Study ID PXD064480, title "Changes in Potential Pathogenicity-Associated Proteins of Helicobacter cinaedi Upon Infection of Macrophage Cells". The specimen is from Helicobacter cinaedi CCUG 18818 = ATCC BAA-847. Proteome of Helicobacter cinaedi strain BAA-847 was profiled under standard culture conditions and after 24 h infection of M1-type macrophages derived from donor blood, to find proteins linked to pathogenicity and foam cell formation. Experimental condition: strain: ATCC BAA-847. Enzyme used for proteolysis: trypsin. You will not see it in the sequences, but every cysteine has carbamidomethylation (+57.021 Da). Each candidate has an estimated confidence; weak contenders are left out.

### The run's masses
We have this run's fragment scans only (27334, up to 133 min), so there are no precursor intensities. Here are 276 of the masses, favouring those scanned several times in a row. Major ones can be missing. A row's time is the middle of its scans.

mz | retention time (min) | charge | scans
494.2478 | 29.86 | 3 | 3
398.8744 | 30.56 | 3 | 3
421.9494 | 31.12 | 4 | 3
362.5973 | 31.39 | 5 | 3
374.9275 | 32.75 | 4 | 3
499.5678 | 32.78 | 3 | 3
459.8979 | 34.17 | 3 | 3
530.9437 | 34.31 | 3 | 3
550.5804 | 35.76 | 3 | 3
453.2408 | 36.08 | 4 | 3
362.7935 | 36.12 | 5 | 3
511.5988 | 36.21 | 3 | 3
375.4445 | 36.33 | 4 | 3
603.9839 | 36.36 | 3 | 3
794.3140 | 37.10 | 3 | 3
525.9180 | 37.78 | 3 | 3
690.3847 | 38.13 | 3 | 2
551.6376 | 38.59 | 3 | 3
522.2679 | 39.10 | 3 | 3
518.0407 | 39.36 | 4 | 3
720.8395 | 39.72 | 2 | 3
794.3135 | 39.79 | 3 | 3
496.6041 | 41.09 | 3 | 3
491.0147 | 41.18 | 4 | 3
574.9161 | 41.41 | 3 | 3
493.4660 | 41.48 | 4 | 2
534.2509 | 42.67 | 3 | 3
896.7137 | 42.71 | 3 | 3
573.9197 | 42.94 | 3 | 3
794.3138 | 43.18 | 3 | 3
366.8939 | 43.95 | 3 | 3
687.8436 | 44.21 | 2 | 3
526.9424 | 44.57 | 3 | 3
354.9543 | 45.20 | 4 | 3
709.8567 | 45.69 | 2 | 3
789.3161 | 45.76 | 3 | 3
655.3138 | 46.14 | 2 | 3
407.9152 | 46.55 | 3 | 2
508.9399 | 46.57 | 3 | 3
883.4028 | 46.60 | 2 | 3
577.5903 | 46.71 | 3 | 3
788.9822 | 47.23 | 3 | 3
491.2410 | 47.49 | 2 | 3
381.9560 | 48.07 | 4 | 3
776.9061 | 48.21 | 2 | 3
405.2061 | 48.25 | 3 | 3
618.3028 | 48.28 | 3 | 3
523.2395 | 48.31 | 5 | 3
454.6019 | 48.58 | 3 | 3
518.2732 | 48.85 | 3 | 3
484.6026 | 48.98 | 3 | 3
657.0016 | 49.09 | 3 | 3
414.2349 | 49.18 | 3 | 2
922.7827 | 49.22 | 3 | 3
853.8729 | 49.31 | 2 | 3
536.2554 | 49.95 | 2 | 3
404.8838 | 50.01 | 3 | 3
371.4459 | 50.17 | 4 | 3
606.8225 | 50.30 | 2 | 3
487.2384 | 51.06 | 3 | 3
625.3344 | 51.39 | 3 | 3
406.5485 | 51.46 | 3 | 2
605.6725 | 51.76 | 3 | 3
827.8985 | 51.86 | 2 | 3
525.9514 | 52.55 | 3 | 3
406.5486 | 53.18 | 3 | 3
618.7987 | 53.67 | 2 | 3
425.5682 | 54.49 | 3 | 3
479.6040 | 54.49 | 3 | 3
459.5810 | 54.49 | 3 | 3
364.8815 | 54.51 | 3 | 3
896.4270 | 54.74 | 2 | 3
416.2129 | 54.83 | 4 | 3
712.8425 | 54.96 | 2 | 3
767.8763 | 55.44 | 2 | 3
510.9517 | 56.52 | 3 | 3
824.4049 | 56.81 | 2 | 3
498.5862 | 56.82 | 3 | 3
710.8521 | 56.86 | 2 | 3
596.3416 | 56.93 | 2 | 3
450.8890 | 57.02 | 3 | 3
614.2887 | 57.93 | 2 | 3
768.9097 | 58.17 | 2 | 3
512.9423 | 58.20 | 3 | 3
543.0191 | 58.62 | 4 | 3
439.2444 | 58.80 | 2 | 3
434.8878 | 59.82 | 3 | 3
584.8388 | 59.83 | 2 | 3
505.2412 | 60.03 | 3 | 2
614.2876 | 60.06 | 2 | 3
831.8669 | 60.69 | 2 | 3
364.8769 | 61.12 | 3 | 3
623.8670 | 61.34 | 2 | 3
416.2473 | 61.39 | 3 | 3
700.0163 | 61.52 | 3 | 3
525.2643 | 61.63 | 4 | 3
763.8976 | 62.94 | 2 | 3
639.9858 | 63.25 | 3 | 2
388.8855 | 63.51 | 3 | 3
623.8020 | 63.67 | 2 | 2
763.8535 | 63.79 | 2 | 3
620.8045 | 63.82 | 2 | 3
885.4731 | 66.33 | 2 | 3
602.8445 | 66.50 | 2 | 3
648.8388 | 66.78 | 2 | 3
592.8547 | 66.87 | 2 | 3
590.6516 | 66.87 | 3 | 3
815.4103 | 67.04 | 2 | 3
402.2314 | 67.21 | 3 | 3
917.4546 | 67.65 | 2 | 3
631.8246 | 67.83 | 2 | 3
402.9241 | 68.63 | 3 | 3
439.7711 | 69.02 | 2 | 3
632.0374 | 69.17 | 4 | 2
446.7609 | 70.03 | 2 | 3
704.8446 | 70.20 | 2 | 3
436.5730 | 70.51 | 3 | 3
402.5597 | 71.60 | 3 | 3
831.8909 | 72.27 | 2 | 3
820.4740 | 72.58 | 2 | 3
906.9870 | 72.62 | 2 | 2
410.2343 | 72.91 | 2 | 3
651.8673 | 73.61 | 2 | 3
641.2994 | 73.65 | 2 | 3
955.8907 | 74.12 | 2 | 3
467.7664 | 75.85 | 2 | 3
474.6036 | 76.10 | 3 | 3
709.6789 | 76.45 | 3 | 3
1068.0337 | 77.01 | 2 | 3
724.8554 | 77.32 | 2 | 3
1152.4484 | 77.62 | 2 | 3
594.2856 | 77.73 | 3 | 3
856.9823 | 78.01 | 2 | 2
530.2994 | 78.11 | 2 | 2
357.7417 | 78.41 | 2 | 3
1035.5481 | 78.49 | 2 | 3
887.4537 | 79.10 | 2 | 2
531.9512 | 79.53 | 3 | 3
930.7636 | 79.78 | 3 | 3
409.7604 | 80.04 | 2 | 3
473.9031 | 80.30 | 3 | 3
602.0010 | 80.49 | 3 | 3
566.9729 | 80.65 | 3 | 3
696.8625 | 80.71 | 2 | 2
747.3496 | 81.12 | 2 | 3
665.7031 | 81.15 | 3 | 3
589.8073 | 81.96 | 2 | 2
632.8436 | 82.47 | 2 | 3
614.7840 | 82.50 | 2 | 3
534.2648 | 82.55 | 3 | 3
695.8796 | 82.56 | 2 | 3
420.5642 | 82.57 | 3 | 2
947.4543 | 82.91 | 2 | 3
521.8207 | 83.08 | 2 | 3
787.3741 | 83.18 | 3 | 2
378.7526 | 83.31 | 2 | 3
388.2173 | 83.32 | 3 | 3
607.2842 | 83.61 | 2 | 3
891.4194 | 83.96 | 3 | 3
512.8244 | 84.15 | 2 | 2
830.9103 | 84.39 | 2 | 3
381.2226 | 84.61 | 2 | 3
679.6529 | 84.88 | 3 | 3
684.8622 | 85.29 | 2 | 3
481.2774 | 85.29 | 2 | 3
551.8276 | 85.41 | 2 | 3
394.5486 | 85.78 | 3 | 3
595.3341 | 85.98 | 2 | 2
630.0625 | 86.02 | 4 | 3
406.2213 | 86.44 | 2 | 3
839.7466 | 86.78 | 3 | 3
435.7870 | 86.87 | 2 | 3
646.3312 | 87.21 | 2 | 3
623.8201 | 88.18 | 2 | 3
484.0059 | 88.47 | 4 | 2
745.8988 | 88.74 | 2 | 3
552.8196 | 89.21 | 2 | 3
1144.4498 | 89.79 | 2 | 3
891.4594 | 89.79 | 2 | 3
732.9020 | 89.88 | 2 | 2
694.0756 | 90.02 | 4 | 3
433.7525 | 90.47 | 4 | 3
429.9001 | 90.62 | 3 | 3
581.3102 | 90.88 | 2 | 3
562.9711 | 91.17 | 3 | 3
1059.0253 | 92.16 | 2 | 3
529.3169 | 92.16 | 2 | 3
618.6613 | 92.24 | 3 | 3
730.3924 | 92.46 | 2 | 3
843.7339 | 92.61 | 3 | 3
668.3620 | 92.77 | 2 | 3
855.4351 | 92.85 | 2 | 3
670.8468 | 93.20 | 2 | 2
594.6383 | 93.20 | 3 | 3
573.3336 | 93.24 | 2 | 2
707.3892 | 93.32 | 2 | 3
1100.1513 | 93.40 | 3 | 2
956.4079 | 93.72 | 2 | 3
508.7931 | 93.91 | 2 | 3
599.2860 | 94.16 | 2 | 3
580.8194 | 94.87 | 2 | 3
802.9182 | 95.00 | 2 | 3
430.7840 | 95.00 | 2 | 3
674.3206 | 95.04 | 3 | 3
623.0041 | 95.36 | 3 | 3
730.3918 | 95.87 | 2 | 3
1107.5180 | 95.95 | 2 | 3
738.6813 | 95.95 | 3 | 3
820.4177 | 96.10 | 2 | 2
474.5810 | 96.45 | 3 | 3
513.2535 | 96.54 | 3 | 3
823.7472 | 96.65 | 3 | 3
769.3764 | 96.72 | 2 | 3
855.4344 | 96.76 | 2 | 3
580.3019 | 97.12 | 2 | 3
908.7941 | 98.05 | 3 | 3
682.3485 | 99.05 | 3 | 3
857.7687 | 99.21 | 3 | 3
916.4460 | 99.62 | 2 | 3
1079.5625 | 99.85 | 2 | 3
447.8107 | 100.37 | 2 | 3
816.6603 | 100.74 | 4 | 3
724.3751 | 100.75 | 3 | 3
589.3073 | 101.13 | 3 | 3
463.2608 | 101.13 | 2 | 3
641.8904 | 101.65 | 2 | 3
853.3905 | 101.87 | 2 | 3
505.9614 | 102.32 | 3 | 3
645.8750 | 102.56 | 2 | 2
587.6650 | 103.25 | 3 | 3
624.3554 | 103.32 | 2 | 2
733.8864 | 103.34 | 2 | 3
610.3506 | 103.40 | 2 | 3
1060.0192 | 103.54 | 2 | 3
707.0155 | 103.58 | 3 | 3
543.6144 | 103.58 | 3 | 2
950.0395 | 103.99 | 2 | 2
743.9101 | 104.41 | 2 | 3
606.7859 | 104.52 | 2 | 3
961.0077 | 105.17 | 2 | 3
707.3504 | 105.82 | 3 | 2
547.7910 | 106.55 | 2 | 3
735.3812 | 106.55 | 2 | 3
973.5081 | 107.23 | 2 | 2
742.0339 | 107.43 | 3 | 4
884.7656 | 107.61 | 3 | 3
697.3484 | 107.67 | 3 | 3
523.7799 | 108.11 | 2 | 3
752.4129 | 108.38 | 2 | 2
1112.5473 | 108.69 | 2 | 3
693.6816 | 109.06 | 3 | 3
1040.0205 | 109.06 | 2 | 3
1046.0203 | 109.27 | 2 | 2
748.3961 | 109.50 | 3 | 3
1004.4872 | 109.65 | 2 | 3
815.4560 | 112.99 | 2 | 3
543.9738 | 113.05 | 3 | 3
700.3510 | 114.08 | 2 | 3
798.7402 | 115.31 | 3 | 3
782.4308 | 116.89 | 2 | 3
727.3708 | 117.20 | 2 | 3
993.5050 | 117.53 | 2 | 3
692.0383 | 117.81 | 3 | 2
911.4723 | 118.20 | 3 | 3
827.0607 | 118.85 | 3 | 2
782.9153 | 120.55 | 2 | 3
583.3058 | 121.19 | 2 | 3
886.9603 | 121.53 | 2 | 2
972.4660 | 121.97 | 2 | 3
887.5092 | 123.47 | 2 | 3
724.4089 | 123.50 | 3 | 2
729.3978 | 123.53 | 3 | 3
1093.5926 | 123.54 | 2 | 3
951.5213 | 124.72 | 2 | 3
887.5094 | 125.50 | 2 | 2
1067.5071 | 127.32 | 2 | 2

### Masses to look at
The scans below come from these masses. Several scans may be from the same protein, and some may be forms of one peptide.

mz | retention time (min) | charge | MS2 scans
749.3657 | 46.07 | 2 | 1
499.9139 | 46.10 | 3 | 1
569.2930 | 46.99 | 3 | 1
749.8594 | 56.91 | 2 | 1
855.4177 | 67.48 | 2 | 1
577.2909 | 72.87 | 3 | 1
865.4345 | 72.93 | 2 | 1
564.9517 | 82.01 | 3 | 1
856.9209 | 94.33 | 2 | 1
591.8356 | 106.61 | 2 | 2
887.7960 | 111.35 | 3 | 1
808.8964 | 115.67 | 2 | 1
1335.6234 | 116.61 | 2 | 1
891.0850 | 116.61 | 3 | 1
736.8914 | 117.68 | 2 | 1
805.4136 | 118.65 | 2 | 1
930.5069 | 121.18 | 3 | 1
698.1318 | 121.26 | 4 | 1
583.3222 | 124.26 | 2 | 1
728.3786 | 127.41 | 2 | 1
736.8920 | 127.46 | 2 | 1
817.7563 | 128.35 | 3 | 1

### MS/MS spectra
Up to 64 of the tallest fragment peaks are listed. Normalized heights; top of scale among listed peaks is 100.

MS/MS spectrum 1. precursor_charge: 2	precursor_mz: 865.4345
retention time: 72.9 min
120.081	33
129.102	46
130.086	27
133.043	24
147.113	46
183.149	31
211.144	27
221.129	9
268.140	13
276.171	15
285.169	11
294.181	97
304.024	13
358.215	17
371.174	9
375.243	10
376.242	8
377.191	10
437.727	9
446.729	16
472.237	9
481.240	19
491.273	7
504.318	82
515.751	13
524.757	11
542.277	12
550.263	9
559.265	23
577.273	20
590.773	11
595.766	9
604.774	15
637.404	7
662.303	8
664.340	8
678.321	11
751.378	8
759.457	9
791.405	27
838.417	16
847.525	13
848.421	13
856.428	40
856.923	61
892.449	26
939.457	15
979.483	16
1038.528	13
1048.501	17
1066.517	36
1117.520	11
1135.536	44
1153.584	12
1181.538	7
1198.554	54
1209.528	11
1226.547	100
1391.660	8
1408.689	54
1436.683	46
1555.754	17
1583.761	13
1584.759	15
Peak annotations: y1 +K 147.113; y2 +F 294.181; y4 +PL 504.318; y6 +SC 751.378; y7 +S 838.417; y8 +T 939.457; y10 +TL 1153.584; b2 +QR 285.169; b4 +YE 577.273; b5 +T 678.321; b6 +L 791.405; b7 +T 892.449; b7++ 446.729; b8 +S 979.483; b9 +S 1066.517; b10 +C 1226.547; b11++ +P 662.303; b12 +L 1436.683; b13 +F 1583.761; y1-H2O 129.102; y1-NH3 130.086; y2-H2O 276.171; y13-NH3 1584.759; b2-NH3 268.140; b4-H2O 559.265; b7-H2O++ 437.727; b8-H2O++ 481.240; b9-H2O 1048.501; b9-H2O++ 524.757; b10-NH3 1209.528; b10-H2O++ 604.774; a10 1198.554; a12 1408.689; a13 1555.754; precursor-H2O++ 856.428; precursor-NH3++ 856.923; int. PL-CO 183.149; int. PL 211.144; int. PLF 358.215; int. CPL 371.174; int. RYET 550.263; immonium F 120.081; immonium C(cam) 133.043
Peptide: QRYETLTSSCPLFK [high]
From: Probable malate:quinone oxidoreductase (mqo, A0AAI8QH39)

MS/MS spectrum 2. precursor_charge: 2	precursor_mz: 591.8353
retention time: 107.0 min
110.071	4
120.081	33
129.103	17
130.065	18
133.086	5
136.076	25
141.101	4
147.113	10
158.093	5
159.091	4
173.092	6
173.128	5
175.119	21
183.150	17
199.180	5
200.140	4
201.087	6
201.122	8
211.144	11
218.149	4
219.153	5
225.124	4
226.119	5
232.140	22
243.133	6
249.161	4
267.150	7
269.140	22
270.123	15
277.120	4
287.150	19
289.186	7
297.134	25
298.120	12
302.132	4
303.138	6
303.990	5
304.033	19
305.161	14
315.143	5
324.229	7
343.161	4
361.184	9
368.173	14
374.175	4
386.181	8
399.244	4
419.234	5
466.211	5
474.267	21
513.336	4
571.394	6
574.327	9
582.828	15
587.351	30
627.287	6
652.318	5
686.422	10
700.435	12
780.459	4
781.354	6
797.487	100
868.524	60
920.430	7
Peak annotations: y1 +R 175.119; y2 +G 232.140; y3 +E 361.184; y4 +L 474.267; y5 +L 587.351; y6 +L 700.435; y7 +P 797.487; y7++ 399.244; y8 +A 868.524; b2 +QW 315.143; b3 +A 386.181; y1-NH3 158.093; y7-NH3 780.459; b2-H2O 297.134; b2-NH3 298.120; b3-H2O 368.173; b4-NH3 466.211; a2 287.150; precursor-H2O++ 582.828; int. PL-CO 183.150; int. PL 211.144; int. LE-H2O 225.124; int. LE 243.133; int. PLL 324.229; immonium W 159.091
Peptide: QWAPLLLEGR [high]
From: Probable malate:quinone oxidoreductase (mqo, A0AAI8QH39)

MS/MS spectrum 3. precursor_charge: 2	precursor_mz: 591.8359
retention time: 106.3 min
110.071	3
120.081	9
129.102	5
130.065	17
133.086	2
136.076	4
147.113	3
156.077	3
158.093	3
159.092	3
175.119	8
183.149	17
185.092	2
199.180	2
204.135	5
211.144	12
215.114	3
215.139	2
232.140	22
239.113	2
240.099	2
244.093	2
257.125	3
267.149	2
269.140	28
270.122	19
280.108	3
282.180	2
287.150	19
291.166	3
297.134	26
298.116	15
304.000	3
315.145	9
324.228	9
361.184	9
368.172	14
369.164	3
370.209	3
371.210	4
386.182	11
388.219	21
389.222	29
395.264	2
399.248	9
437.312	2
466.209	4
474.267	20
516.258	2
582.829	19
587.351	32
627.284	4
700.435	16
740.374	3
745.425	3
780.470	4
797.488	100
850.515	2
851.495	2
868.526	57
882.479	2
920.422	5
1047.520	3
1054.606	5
The same precursor as scan 2. Recurring here: scan 2's y2, y3, y4, y5, y6, y7, y7++ and y8.
Peak annotations: y1 +R 175.119; y2 +G 232.140; y3 +E 361.184; y4 +L 474.267; y5 +L 587.351; y6 +L 700.435; y7 +P 797.488; y7++ 399.248; y8 +A 868.526; y9 +W 1054.606; b2 +QW 315.145; b3 +A 386.182; y1-NH3 158.093; y2-NH3 215.114; y8-H2O 850.515; y8-NH3 851.495; b2-H2O 297.134; b2-NH3 298.116; b3-H2O 368.172; b4-NH3 466.209; a2 287.150; precursor-H2O++ 582.829; int. PL-CO 183.149; int. PL 211.144; int. APL 282.180; int. PLL 324.228; int. APLL 395.264; int. PLLL 437.312; immonium W 159.092
Peptide: QWAPLLLEGR [high]
From: Probable malate:quinone oxidoreductase (mqo, A0AAI8QH39)

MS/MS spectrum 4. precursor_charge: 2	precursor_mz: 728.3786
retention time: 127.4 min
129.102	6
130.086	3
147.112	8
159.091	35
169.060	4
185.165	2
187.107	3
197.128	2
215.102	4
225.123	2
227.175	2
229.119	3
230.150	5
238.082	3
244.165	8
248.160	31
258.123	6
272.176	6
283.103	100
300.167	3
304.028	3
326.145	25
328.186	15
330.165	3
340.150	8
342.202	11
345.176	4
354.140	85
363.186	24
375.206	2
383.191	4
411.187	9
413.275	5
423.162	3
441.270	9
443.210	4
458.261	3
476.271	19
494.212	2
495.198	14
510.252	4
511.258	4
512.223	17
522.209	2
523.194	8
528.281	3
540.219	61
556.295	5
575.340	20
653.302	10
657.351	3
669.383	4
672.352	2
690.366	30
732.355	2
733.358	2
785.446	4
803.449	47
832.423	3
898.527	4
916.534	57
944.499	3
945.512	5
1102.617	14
Peak annotations: y1 +K 147.112; y2 +T 248.160; y3 +D 363.186; y4 +L 476.271; y5 +V 575.340; y6 +D 690.366; y7 +L 803.449; y8 +L 916.534; y9 +W 1102.617; b2 +(pyro)-QG 169.060; b3 +N 283.103; b4 +A 354.140; b5 +W 540.219; b6 +L 653.302; y1-H2O 129.102; y1-NH3 130.086; y2-H2O 230.150; y3-H2O 345.176; y4-H2O 458.261; y6-H2O 672.352; y7-H2O 785.446; y8-H2O 898.527; b5-H2O 522.209; b5-NH3 523.194; a4 326.145; a5 512.223; int. DV-CO 187.107; int. DV 215.102; int. LL 227.175; int. LD 229.119; int. AW 258.123; int. LDV 328.186; int. LDT 330.165; int. LLD 342.202; int. LLDV 441.270; int. DVLD 443.210; int. WLLD 528.281; immonium W 159.091
Peptide: (pyro)-QGNAWLLDVLDTK [high]
From: Probable malate:quinone oxidoreductase (mqo, A0AAI8QH39)

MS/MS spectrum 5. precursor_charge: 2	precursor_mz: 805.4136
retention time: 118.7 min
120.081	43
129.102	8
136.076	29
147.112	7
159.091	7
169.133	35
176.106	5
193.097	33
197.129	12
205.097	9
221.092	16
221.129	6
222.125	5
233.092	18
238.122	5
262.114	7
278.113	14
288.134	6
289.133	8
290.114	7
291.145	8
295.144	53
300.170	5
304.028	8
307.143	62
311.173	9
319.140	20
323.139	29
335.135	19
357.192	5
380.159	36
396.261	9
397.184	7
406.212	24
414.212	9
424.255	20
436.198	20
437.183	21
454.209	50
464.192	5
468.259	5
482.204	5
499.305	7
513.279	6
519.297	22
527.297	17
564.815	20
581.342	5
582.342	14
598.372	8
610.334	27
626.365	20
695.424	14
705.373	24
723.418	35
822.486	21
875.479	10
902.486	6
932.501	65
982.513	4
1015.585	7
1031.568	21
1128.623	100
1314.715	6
Peak annotations: y1 +K 147.112; y2 +C 307.143; y3 +V 406.212; y4 +L 519.297; y5 +W 705.373; y7 +GL 875.479; y8 +G 932.501; y9 +V 1031.568; y10 +P 1128.623; y10++ 564.815; b2 +GY 221.092; b3 +G 278.113; b4 +G 335.135; b5 +F 482.204; y1-H2O 129.102; y2-H2O 289.133; y2-NH3 290.114; b5-H2O 464.192; a2 193.097; a5 454.209; int. PV-CO 169.133; int. PV 197.129; int. GF 205.097; int. LW 300.170; int. PVGG 311.173; int. GLW 357.192; int. GGLW 414.212; int. PVGGL 424.255; int. PVGGLW 610.334; immonium F 120.081; immonium Y 136.076; immonium W 159.091
Peptide: GYGGFPVGGLWLVCK [high]
From: Probable malate:quinone oxidoreductase (mqo, A0AAI8QH39)

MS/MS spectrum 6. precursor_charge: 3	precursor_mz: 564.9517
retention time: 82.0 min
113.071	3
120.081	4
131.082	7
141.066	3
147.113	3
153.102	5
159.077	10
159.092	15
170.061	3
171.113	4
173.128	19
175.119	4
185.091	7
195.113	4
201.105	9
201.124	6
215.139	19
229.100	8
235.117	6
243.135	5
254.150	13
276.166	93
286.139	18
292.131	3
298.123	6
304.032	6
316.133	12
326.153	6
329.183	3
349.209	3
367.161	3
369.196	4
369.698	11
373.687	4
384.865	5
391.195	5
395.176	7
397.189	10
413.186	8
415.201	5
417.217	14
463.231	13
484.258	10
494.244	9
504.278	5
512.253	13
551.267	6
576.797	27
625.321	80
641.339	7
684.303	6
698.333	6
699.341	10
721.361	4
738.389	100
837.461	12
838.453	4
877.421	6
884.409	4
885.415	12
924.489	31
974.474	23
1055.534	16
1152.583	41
Peak annotations: y1 +R 175.119; y2 +T 276.166; y3 +D 391.195; y4 +L 504.278; y5 +H 641.339; y6 +P 738.389; y6++ 369.698; y7 +V 837.461; y8 +S 924.489; y9 +M 1055.534; y10 +P 1152.583; y10++ 576.797; y11++ +P 625.321; b2 +AS 159.077; b4 +IG 329.183; y6-NH3 721.361; b2-H2O 141.066; b3-H2O 254.150; a2 131.082; int. IG 171.113; int. SI-CO 173.128; int. PP 195.113; int. PM-CO 201.105; int. SI 201.124; int. PM 229.100; int. PH 235.117; int. IGD 286.139; int. PMS-H2O 298.123; int. PMS 316.133; int. PPM 326.153; int. GDPP 367.161; int. PPMS 413.186; int. PMSV 415.201; int. PHLD 463.231; int. PPMSV 512.253
Peptide: ASIGDPPMSVPHLDTR [high]
From: Probable malate:quinone oxidoreductase (mqo, A0AAI8QH39)

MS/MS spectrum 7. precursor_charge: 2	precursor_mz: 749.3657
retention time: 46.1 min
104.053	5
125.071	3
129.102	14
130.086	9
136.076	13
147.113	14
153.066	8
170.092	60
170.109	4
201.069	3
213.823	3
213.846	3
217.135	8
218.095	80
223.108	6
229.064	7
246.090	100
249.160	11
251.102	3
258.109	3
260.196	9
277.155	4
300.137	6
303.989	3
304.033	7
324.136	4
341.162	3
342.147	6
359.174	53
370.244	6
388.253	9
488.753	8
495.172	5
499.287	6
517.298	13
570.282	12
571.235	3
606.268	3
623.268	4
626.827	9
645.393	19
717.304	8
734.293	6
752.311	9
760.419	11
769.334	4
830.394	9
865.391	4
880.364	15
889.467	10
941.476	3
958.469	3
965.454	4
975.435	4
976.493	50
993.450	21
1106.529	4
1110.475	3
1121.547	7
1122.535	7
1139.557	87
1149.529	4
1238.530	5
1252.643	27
Peak annotations: y1 +K 147.113; y2 +I 260.196; y3 +Q 388.253; y4 +E 517.298; y5 +K 645.393; y6 +D 760.419; y7 +E 889.467; y8 +S 976.493; y8++ 488.753; y9 +Y 1139.557; y9++ 570.282; y10 +I 1252.643; y10++ 626.827; b2 +NM 246.090; b3 +I 359.174; b9 1110.475; b10 +Q 1238.530; y1-H2O 129.102; y1-NH3 130.086; y3-H2O 370.244; y4-H2O 499.287; y9-H2O 1121.547; y9-NH3 1122.535; b2-NH3 229.064; b3-H2O 341.162; b3-NH3 342.147; a2 218.095; int. YS-CO 223.108; int. IY-CO 249.160; int. YS 251.102; int. EQ 258.109; int. IY 277.155; int. YSED 495.172; immonium M 104.053; immonium Y 136.076
Peptide: NMIYSEDKEQIK [high]
From: Probable malate:quinone oxidoreductase (mqo, A0AAI8QH39)

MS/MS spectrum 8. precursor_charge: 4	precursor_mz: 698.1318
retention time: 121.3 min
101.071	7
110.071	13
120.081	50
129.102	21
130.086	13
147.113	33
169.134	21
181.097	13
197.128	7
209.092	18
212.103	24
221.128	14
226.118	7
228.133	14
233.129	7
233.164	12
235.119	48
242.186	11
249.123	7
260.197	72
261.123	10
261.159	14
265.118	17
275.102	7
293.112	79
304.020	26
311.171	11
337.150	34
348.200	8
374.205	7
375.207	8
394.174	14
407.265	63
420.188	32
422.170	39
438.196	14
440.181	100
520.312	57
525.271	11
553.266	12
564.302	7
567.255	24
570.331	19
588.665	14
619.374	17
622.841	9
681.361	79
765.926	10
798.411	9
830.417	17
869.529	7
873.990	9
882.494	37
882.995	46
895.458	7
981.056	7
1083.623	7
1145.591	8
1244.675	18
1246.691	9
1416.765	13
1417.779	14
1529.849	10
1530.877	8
Peak annotations: y1 +K 147.113; y2 +L 260.197; y4 +PY 520.312; y5 +V 619.374; y7 +HI 869.529; y9 +VD 1083.623; y12 +SFV 1416.765; y13 +L 1529.849; y15++ +PH 882.494; y15+++ 588.665; b7 830.417; y1-H2O 129.102; y1-NH3 130.086; y2-H2O 242.186; y15-NH3++ 873.990; b2-H2O 209.092; b3-H2O 337.150; b4-H2O 438.196; int. NPV 311.171; int. PHL 348.200; int. PYL 374.205; immonium Q 101.071; immonium H 110.071; immonium F 120.081; y15++ iso1 882.995; y12 iso1 1417.779
Peptide: EPQTFLNPVPHLSFVVDHIVPYLK [fairly high]
From: Probable malate:quinone oxidoreductase (mqo, A0AAI8QH39)

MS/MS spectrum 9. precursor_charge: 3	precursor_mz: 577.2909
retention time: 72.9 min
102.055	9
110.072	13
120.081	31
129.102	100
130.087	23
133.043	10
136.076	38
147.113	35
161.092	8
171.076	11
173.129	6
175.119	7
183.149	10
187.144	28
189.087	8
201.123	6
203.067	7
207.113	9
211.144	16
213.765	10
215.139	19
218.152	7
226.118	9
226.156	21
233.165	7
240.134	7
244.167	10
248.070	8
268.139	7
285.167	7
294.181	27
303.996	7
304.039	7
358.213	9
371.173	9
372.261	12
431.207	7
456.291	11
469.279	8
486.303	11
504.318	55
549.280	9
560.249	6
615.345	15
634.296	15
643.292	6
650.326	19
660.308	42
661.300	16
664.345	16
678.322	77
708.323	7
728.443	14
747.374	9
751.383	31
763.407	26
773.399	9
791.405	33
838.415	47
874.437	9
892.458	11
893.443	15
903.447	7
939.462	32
Same neutral mass as scan 1, in a different charge state and at about the same time. Recurring here: scan 1's b6, b7, y1, y2, y4, y6, y7 and y8.
Peak annotations: y1 +K 147.113; y2 +F 294.181; y4 +PL 504.318; y5 +C 664.345; y6 +S 751.383; y7 +S 838.415; y8 +T 939.462; b2 +QR 285.167; b5 +YET 678.322; b6 +L 791.405; b7 +T 892.458; y1-H2O 129.102; y1-NH3 130.087; b2-NH3 268.139; b3-NH3 431.207; b4-NH3 560.249; b5-H2O 660.308; b5-NH3 661.300; b6-H2O 773.399; b7-H2O 874.437; a5 650.326; a6 763.407; int. TS-CO 161.092; int. TS-H2O 171.076; int. PL-CO 183.149; int. TL-CO 187.144; int. TS 189.087; int. PL 211.144; int. TL 215.139; int. SC 248.070; int. PLF 358.213; int. CPL 371.173; immonium E 102.055; immonium F 120.081; immonium C(cam) 133.043; immonium Y 136.076
Peptide: QRYETLTSSCPLFK [high]
From: Probable malate:quinone oxidoreductase (mqo, A0AAI8QH39)

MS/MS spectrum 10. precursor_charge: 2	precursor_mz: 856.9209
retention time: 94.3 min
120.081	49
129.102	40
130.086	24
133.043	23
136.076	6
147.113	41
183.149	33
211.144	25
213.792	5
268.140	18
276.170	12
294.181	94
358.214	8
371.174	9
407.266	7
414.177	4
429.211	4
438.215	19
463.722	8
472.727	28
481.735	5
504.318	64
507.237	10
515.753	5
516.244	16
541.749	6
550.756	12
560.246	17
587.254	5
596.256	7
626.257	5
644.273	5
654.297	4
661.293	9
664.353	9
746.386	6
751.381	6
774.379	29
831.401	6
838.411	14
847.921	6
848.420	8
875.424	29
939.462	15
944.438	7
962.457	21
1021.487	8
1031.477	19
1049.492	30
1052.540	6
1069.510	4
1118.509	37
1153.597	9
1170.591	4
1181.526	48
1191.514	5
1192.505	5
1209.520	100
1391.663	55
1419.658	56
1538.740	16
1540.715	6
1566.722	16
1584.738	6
Compared with scan 9, the neutral mass is about 17.02 Da lighter. Shared peaks include scan 9's y1, y2, y4, y5, y6, y7 and y8. Shifted by that mass: scan 9's b2 to 268.140, b5 to 661.293, b6 to 774.379, b7 to 875.424.
Peak annotations: y1 +K 147.113; y2 +F 294.181; y3 +L 407.266; y4 +P 504.318; y5 +C 664.353; y6 +S 751.381; y7 +S 838.411; y8 +T 939.462; y9 +L 1052.540; y10 +T 1153.597; b2 +(pyro)-QR 268.140; b4 +YE 560.246; b5 +T 661.293; b6 +L 774.379; b7 +T 875.424; b7++ 438.215; b8 +S 962.457; b8++ 481.735; b9 +S 1049.492; b10 +C 1209.520; b12 +PL 1419.658; b13 +F 1566.722; y1-H2O 129.102; y1-NH3 130.086; y2-H2O 276.170; b3-NH3 414.177; b5-NH3 644.273; b7-H2O++ 429.211; b8-H2O 944.438; b8-H2O++ 472.727; b9-H2O 1031.477; b9-H2O++ 516.244; b10-H2O 1191.514; b10-NH3 1192.505; b10-H2O++ 596.256; a6 746.386; a10 1181.526; a12 1391.663; a13 1538.740; precursor-H2O++ 847.921; int. PL-CO 183.149; int. PL 211.144; int. PLF 358.214; int. CPL 371.174; immonium F 120.081; immonium C(cam) 133.043; immonium Y 136.076; precursor-H2O++ iso1 848.420
Peptide: (pyro)-QRYETLTSSCPLFK [high]
From: Probable malate:quinone oxidoreductase (mqo, A0AAI8QH39)

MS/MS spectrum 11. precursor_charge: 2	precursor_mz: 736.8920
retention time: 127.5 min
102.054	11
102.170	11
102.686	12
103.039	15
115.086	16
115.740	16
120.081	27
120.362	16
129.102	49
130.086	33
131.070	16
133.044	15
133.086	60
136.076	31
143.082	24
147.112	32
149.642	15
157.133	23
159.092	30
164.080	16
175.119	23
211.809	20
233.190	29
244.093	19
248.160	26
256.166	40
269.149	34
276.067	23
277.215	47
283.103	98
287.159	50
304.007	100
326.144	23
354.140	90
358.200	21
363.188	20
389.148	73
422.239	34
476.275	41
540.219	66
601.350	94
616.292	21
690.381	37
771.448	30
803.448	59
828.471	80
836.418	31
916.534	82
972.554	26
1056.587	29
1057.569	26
Relative to scan 4, the neutral mass is about 17.03 Da heavier. Recurring here: that scan's y1, y2, y3, y4, y7 and y8.
Peak annotations: y1 +K 147.112; y2 +T 248.160; y3 +D 363.188; y4 +L 476.275; y7 +LDV 803.448; y8 +L 916.534; y1-H2O 129.102; y1-NH3 130.086; b3-NH3 283.103; b4-NH3 354.140; b5-NH3 540.219; immonium W 159.092
Peptide: QGNAWLLDVLDTK [high]
From: Probable malate:quinone oxidoreductase (mqo, A0AAI8QH39)

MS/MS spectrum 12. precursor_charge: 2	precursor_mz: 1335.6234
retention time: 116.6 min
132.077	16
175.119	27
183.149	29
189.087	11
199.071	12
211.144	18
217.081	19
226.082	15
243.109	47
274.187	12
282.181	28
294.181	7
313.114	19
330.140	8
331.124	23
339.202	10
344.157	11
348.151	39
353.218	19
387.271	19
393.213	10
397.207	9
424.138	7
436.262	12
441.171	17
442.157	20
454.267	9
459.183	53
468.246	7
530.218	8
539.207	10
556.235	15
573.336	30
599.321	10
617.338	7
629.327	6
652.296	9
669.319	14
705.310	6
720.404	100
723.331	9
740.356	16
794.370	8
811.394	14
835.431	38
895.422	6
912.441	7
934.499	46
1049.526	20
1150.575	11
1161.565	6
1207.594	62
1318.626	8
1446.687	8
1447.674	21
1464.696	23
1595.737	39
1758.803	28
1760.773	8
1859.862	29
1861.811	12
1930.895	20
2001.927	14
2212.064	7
Peak annotations: y1 +R 175.119; y2 +V 274.187; y3 +I 387.271; y5 +GE 573.336; y6 +F 720.404; y7 +D 835.431; y8 +V 934.499; y9 +D 1049.526; y10 +T 1150.575; y11 +G 1207.594; y13 +QE 1464.696; y14 +M 1595.737; y15 +Y 1758.803; y16 +T 1859.862; y17 +A 1930.895; y18 +A 2001.927; y20 +PI 2212.064; b2 +DT 217.081; b3 +N 331.124; b4 +Q 459.183; b5 +P 556.235; b6 +I 669.319; b7 +A 740.356; b8 +A 811.394; b9 +T 912.441; y12-H2O 1318.626; y13-H2O 1446.687; y13-NH3 1447.674; y21-H2O++ 1161.565; b2-H2O 199.071; b3-H2O 313.114; b4-H2O 441.171; b4-NH3 442.157; b5-NH3 539.207; b6-NH3 652.296; b7-NH3 723.331; b8-NH3 794.370; b9-NH3 895.422; a2 189.087; int. PI-CO 183.149; int. PI 211.144; int. NQ 243.109; int. PIA 282.181; int. QPI 339.202; int. TNQ 344.157; int. PIAA 353.218; int. PIAAT 454.267
Peptide: DTNQPIAATYMQEGTDVDFGEIVR [high]
From: Probable malate:quinone oxidoreductase (mqo, A0AAI8QH39)

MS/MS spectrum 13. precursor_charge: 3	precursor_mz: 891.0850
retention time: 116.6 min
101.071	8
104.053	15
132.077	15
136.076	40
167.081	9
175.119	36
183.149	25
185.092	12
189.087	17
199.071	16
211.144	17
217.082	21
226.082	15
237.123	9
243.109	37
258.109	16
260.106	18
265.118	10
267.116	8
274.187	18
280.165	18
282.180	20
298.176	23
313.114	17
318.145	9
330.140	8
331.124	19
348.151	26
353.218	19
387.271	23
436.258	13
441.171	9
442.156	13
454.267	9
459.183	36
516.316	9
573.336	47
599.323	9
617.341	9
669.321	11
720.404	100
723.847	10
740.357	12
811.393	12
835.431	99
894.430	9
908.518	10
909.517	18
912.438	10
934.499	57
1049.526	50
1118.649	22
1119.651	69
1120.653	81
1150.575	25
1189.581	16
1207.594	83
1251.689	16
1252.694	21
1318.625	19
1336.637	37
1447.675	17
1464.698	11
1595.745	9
Peak annotations: y1 +R 175.119; y2 +V 274.187; y3 +I 387.271; y4 +E 516.316; y5 +G 573.336; y6 +F 720.404; y7 +D 835.431; y8 +V 934.499; y9 +D 1049.526; y10 +T 1150.575; y11 +G 1207.594; y12 +E 1336.637; y13 +Q 1464.698; y14 +M 1595.745; b2 +DT 217.082; b3 +N 331.124; b4 +Q 459.183; b6 +PI 669.321; b7 +A 740.357; b8 +A 811.393; b9 +T 912.438; y11-H2O 1189.581; y12-H2O 1318.625; y13-NH3 1447.675; y13-H2O++ 723.847; b2-H2O 199.071; b3-H2O 313.114; b4-H2O 441.171; b4-NH3 442.156; b9-H2O 894.430; a2 189.087; int. PI-CO 183.149; int. PI 211.144; int. TY-CO 237.123; int. NQ 243.109; int. QE 258.109; int. MQ 260.106; int. TY 265.118; int. PIA 282.180; int. PIAA 353.218; int. PIAAT 454.267; immonium Q 101.071; immonium M 104.053; immonium Y 136.076
Peptide: DTNQPIAATYMQEGTDVDFGEIVR selected as M+1 [high]
From: Probable malate:quinone oxidoreductase (mqo, A0AAI8QH39)

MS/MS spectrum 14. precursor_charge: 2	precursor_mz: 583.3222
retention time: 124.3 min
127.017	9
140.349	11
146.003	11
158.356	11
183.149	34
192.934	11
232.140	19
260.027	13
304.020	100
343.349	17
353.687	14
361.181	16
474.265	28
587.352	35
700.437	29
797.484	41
Relative to scan 2, this peptide measures about 17.03 Da lighter. Shared peaks include that scan's y2, y3, y4, y5, y6 and y7.
Peak annotations: y2 +GR 232.140; y3 +E 361.181; y4 +L 474.265; y5 +L 587.352; y6 +L 700.437; y7 +P 797.484
Peptide: (pyro)-QWAPLLLEGR [high]
From: Probable malate:quinone oxidoreductase (mqo, A0AAI8QH39)

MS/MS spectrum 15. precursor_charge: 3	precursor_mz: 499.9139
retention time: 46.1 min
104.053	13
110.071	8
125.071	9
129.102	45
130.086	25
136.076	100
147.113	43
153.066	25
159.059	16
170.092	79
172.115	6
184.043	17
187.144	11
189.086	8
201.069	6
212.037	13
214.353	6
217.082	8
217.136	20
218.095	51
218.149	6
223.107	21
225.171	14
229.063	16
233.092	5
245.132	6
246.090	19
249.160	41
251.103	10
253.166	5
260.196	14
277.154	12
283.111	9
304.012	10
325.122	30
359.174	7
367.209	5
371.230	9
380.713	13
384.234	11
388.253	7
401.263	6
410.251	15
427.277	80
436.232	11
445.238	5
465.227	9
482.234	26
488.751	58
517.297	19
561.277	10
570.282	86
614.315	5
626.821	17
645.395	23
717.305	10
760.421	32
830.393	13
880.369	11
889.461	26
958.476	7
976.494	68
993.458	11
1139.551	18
The same neutral mass as scan 7, at another charge and at about the same time. The peaks in common include that scan's y5, y6, y7, y8, y8++, y9, y9++ and y10++.
Peak annotations: y1 +K 147.113; y2 +I 260.196; y3 +Q 388.253; y4 +E 517.297; y5 +K 645.395; y6 +D 760.421; y6++ 380.713; y7 +E 889.461; y7++ 445.238; y8 +S 976.494; y8++ 488.751; y9 +Y 1139.551; y9++ 570.282; y10++ +I 626.821; b2 +NM 246.090; b3 +I 359.174; y1-H2O 129.102; y1-NH3 130.086; y3-NH3 371.230; y7-H2O++ 436.232; y8-H2O 958.476; y9-H2O++ 561.277; b2-NH3 229.063; a2 218.095; int. SE-CO 189.086; int. SE 217.082; int. MI-CO 217.136; int. YS-CO 223.107; int. YS-H2O 233.092; int. MI 245.132; int. IY-CO 249.160; int. YS 251.103; int. IY 277.154; immonium M 104.053; immonium Y 136.076
Peptide: NMIYSEDKEQIK [high]
From: Probable malate:quinone oxidoreductase (mqo, A0AAI8QH39)

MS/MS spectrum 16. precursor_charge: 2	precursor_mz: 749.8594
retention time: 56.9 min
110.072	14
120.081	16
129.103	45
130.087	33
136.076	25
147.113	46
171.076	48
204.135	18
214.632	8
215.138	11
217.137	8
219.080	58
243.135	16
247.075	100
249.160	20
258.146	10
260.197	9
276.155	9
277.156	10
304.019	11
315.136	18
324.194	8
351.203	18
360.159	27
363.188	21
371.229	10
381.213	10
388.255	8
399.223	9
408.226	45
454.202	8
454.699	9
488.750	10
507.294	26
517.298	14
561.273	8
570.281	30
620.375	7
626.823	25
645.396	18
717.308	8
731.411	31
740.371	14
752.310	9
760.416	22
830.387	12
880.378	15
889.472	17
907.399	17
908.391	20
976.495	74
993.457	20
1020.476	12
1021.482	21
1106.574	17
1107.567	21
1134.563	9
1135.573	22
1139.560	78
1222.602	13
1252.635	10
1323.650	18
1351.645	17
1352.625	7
Compared with scan 15, the neutral mass is about 0.98 Da heavier. The peaks in common include scan 15's y5, y6, y7, y8, y8++, y9, y9++ and y10++. Shifted by that mass: scan 15's b2 to 247.075, b3 to 360.159.
Peak annotations: y1 +K 147.113; y2 +I 260.197; y3 +Q 388.255; y4 +E 517.298; y5 +K 645.396; y6 +D 760.416; y7 +E 889.472; y8 +S 976.495; y8++ 488.750; y9 +Y 1139.560; y9++ 570.281; y10 +I 1252.635; y10++ 626.823; b2 +N(deam)M 247.075; b3 +I 360.159; y1-H2O 129.103; y1-NH3 130.087; y3-NH3 371.229; y9-H2O++ 561.273; a2 219.080; int. IY-CO 249.160; int. KE 258.146; int. IY 277.156; immonium Y 136.076
Peptide: N(deam)MIYSEDKEQIK [high]
From: Probable malate:quinone oxidoreductase (mqo, A0AAI8QH39)

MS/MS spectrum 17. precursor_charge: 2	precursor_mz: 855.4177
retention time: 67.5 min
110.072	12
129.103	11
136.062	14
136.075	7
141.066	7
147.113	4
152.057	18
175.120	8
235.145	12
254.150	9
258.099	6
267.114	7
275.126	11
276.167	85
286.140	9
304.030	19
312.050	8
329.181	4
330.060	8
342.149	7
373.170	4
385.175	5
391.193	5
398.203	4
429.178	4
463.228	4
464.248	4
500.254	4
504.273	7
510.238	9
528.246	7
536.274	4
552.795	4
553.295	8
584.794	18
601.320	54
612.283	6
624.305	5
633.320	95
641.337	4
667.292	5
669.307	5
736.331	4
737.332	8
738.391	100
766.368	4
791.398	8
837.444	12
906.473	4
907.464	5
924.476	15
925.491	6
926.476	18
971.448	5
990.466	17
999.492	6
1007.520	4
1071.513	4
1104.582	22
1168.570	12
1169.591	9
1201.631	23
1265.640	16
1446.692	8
Peak annotations: y1 +R 175.120; y2 +T 276.167; y3 +D 391.193; y4 +L 504.273; y5 +H 641.337; y6 +P 738.391; y7 +V 837.444; y8 +S 924.476; y9 +M(ox) 1071.513; y9++ 536.274; y10 +P 1168.570; y10++ 584.794; y11 +P 1265.640; y11++ 633.320; b4 329.181; b10 971.448; y5-NH3 624.305; y8-H2O 906.473; y8-NH3 907.464; y9-CH4SO 1007.520; y10-CH4SO 1104.582; y10-CH4SO++ 552.795; y11-CH4SO 1201.631; y11-CH4SO++ 601.320; b2-H2O 141.066; b3-H2O 254.150; int. IGD 286.140; int. PPM(ox) 342.149; int. SIGD 373.170; int. PPM(ox)S 429.178; int. PHLD 463.228; int. PPM(ox)SV 528.246; immonium H 110.072; y10-CH4SO++ iso1 553.295
Peptide: ASIGDPPM(ox)SVPHLDTR selected as M+1 [fairly high]
From: Probable malate:quinone oxidoreductase (mqo, A0AAI8QH39)

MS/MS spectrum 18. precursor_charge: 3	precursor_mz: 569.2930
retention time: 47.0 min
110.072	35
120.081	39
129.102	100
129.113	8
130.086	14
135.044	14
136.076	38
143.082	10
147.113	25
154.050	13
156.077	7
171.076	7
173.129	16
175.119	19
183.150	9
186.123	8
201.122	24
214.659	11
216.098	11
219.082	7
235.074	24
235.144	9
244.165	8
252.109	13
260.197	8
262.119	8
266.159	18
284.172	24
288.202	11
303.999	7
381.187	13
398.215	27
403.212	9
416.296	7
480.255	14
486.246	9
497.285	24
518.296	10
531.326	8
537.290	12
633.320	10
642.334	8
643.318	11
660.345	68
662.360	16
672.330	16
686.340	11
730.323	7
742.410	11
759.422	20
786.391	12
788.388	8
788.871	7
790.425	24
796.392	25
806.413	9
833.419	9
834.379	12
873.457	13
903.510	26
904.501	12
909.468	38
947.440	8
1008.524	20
Peak annotations: y1 +K 147.113; y2 +H 284.172; y3 +N 398.215; y4 +V 497.285; y5 +Y 660.345; y6 +V 759.422; y7 +N 873.457; b2 +LS 201.122; b6 686.340; b7 +F 833.419; b8 +N 947.440; y1-H2O 129.102; y1-NH3 130.086; y2-H2O 266.159; y3-NH3 381.187; y4-NH3 480.255; y5-NH3 643.318; y13-NH3++ 788.388; a2 173.129; int. SQ 216.098; int. NH 252.109; int. NF 262.119; immonium H 110.072; immonium F 120.081; immonium Y 136.076
Peptide: LSQKDNFNVYVNHK [high]
From: Probable malate:quinone oxidoreductase (mqo, A0AAI8QH39)

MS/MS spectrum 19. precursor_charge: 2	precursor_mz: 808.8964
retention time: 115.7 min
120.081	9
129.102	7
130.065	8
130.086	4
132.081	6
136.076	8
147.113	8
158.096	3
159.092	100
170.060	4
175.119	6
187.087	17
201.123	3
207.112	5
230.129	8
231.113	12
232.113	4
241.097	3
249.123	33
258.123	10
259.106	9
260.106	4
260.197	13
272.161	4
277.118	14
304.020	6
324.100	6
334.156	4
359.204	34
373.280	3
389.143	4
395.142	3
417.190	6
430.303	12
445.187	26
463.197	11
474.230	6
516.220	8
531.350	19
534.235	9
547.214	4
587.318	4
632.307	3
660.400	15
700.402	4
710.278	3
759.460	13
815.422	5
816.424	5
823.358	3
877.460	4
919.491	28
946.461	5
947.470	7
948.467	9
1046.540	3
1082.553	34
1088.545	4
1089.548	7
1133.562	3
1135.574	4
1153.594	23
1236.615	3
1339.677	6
Peak annotations: y1 +K 147.113; y2 +L 260.197; y3 +I 373.280; y4 +G 430.303; y5 +T 531.350; y7 +VE 759.460; y8 +C 919.491; y9 +Y 1082.553; y10 +A 1153.594; y11 +W 1339.677; b2 +EF 277.118; b3 +W 463.197; b4 +A 534.235; y1-H2O 129.102; y1-NH3 130.086; y10-H2O 1135.574; b2-H2O 259.106; b3-H2O 445.187; b4-H2O 516.220; a2 249.123; int. WA-CO 230.129; int. CV-CO 232.113; int. WA 258.123; int. CV 260.106; int. TGI 272.161; int. YC 324.100; int. FW 334.156; int. AYC 395.142; immonium F 120.081; immonium Y 136.076; immonium W 159.092
Peptide: EFWAYCVETGILK selected as M+1 [high]
From: Probable malate:quinone oxidoreductase (mqo, A0AAI8QH39)

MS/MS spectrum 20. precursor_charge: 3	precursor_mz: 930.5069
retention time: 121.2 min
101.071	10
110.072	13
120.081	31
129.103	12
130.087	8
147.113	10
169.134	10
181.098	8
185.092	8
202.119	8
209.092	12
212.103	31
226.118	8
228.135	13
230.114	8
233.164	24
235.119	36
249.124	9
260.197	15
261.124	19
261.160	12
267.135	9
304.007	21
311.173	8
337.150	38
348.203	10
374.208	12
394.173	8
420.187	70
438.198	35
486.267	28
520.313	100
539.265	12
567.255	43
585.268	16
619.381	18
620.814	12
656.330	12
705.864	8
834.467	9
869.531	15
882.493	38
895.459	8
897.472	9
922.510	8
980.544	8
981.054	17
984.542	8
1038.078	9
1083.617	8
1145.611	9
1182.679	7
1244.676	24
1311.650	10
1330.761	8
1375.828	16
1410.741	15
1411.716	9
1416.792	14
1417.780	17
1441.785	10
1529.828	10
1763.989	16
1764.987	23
Same neutral mass as scan 8, in a different charge state and at about the same time. Recurring here: scan 8's y1, y2, y4, y5, y7, y9, y12 and y15++.
Peak annotations: y1 +K 147.113; y2 +L 260.197; y4 +PY 520.313; y5 +V 619.381; y7 +HI 869.531; y8 +D 984.542; y9 +V 1083.617; y10 +V 1182.679; y12 +SF 1416.792; y15 +PHL 1763.989; y15++ 882.493; y17++ +PV 980.544; y1-H2O 129.103; y1-NH3 130.087; b2-H2O 209.092; b3-H2O 337.150; b4-H2O 438.198; b5-H2O 585.268; int. NPV 311.173; int. PHL 348.203; int. PYL 374.208; immonium Q 101.071; immonium H 110.072; immonium F 120.081; y17++ iso1 981.054; y15 iso1 1764.987
Peptide: EPQTFLNPVPHLSFVVDHIVPYLK [fairly high]
From: Probable malate:quinone oxidoreductase (mqo, A0AAI8QH39)

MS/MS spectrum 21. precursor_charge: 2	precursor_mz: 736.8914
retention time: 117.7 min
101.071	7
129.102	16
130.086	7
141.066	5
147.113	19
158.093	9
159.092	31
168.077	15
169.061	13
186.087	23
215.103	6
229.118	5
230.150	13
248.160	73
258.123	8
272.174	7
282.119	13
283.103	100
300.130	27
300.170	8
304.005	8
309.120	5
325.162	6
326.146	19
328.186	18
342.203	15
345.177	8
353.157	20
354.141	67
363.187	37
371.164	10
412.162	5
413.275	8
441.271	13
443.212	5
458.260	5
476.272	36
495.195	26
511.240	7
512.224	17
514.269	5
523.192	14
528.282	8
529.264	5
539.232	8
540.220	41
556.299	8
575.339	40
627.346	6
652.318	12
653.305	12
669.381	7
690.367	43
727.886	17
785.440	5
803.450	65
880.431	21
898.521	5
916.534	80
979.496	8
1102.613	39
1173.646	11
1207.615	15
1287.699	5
Same precursor as scan 11, but 10 min earlier. Shared peaks include that scan's y1, y2, y3, y4, y7 and y8.
Peak annotations: y1 +K 147.113; y2 +T 248.160; y3 +D 363.187; y4 +L 476.272; y5 +V 575.339; y6 +D 690.367; y7 +L 803.450; y8 +L 916.534; y9 +W 1102.613; y10 +A 1173.646; y11 +N 1287.699; b2 +QG 186.087; b3 +N 300.130; b4 +A 371.164; y1-H2O 129.102; y1-NH3 130.086; y2-H2O 230.150; y3-H2O 345.177; y4-H2O 458.260; y7-H2O 785.440; y8-H2O 898.521; b2-H2O 168.077; b2-NH3 169.061; b3-H2O 282.119; b3-NH3 283.103; b4-H2O 353.157; b4-NH3 354.141; b5-H2O 539.232; b5-NH3 540.220; b6-H2O 652.318; b6-NH3 653.305; b8-H2O 880.431; b9-H2O 979.496; b11-H2O 1207.615; a1 101.071; a2 158.093; precursor-H2O++ 727.886; int. DV 215.103; int. LD 229.118; int. AW 258.123; int. WL-CO 272.174; int. WL 300.170; int. LDV 328.186; int. LLD 342.203; int. LLDV 441.271; int. DVLD 443.212; int. WLLD 528.282; immonium W 159.092
Peptide: QGNAWLLDVLDTK [high]
From: Probable malate:quinone oxidoreductase (mqo, A0AAI8QH39)

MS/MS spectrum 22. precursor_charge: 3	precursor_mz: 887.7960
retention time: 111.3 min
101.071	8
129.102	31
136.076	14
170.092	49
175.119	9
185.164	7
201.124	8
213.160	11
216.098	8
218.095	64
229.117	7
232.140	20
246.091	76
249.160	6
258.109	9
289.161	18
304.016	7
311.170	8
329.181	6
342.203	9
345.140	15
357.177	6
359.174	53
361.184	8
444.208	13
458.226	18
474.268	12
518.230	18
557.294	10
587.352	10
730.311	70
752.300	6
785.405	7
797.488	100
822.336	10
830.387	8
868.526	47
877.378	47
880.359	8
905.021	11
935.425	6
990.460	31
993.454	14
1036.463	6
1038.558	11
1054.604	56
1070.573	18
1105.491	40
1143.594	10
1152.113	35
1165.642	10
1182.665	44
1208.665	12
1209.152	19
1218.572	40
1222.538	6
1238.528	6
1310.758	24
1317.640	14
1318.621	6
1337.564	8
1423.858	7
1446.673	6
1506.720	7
Compared with scan 15, the neutral mass is about 1163.65 Da heavier. The peaks in common include scan 15's b2 and b3. Shifted by that mass, divided by the ion's charge: scan 15's y1 to 1310.758 (y11 here), y8++ to 1070.573 (y18++ here), y9++ to 1152.113 (y19++ here).
Peak annotations: y1 +R 175.119; y2 +G 232.140; y3 +E 361.184; y4 +L 474.268; y5 +L 587.352; y7 +PL 797.488; y8 +A 868.526; y9 +W 1054.604; y10 +Q 1182.665; y11 +K 1310.758; y15++ 905.021; y18++ +SED 1070.573; y19++ +Y 1152.113; b2 +NM 246.091; b3 +I 359.174; b10 1238.528; y10-NH3 1165.642; y19-NH3++ 1143.594; a2 218.095; int. EQ 258.109; immonium Q 101.071; immonium Y 136.076
Peptide: NMIYSEDKEQIKQWAPLLLEGR [high]
From: Probable malate:quinone oxidoreductase (mqo, A0AAI8QH39)

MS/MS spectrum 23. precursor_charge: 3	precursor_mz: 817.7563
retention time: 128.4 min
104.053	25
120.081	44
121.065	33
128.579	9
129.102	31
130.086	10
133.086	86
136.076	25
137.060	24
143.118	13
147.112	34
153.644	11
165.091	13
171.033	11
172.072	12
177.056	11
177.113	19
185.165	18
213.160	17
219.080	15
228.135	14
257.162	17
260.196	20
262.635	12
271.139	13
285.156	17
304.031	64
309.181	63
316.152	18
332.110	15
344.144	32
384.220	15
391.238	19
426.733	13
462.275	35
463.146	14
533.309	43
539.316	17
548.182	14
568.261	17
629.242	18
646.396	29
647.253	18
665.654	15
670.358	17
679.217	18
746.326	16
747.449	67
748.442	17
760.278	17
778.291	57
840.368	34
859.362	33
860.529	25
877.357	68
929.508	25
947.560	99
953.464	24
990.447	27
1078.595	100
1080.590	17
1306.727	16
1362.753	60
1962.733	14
Peak annotations: y1 +K 147.112; y2 +L 260.196; y3 +M 391.238; y4 +A 462.275; y5 +A 533.309; y6 +L 646.396; y7 +T 747.449; y8 +L 860.529; y9 +S 947.560; y10 +M 1078.595; y14 1362.753; b2 +MS 219.080; b4 +ED 463.146; b6 +SE 679.217; b7 +V 778.291; b8 +V 877.357; b9 +L 990.447; y1-H2O 129.102; y1-NH3 130.086; b7-H2O 760.278; b8-H2O 859.362; int. GGG 172.072; int. VL-CO 185.165; int. VL 213.160; int. GGI 228.135; int. VGGG 271.139; int. GGGI 285.156; int. SEV 316.152; int. SED 332.110; immonium M 104.053
Peptide: MSEDSEVVLVGGGIMSLTLAAMLK [high]
From: Probable malate:quinone oxidoreductase (mqo, A0AAI8QH39)

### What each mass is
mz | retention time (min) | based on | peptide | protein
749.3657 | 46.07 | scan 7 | NMIYSEDKEQIK | mqo
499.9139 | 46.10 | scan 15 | NMIYSEDKEQIK | mqo
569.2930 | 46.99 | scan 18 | LSQKDNFNVYVNHK | mqo
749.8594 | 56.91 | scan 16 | N(deam)MIYSEDKEQIK | mqo
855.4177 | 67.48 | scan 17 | ASIGDPPM(ox)SVPHLDTR selected as M+1 | mqo
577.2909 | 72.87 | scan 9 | QRYETLTSSCPLFK | mqo
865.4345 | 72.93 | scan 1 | QRYETLTSSCPLFK | mqo
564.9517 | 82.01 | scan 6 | ASIGDPPMSVPHLDTR | mqo
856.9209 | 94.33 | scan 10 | (pyro)-QRYETLTSSCPLFK | mqo
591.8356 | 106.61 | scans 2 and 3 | QWAPLLLEGR | mqo
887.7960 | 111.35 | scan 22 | NMIYSEDKEQIKQWAPLLLEGR | mqo
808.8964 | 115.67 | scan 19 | EFWAYCVETGILK selected as M+1 | mqo
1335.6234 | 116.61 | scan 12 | DTNQPIAATYMQEGTDVDFGEIVR | mqo
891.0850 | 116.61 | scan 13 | DTNQPIAATYMQEGTDVDFGEIVR selected as M+1 | mqo
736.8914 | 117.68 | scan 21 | QGNAWLLDVLDTK | mqo
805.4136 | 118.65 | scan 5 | GYGGFPVGGLWLVCK | mqo
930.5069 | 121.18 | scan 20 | EPQTFLNPVPHLSFVVDHIVPYLK | mqo
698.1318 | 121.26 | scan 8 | EPQTFLNPVPHLSFVVDHIVPYLK | mqo
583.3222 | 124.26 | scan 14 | (pyro)-QWAPLLLEGR | mqo
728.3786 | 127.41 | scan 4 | (pyro)-QGNAWLLDVLDTK | mqo
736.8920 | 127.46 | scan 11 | QGNAWLLDVLDTK | mqo
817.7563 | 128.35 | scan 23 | MSEDSEVVLVGGGIMSLTLAAMLK | mqo

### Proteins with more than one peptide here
- Scans 1, 2, 3, 4, 5, 6, 7, 8, 9, 10, 11, 12, 13, 14, 15, 16, 17, 18, 19, 20, 21, 22 and 23: 12 peptides of Probable malate:quinone oxidoreductase (mqo, A0AAI8QH39). These scans cover residues 1-24, 90-186, 192-205, 212-224, 258-272 and 288-303 of its 495 residues.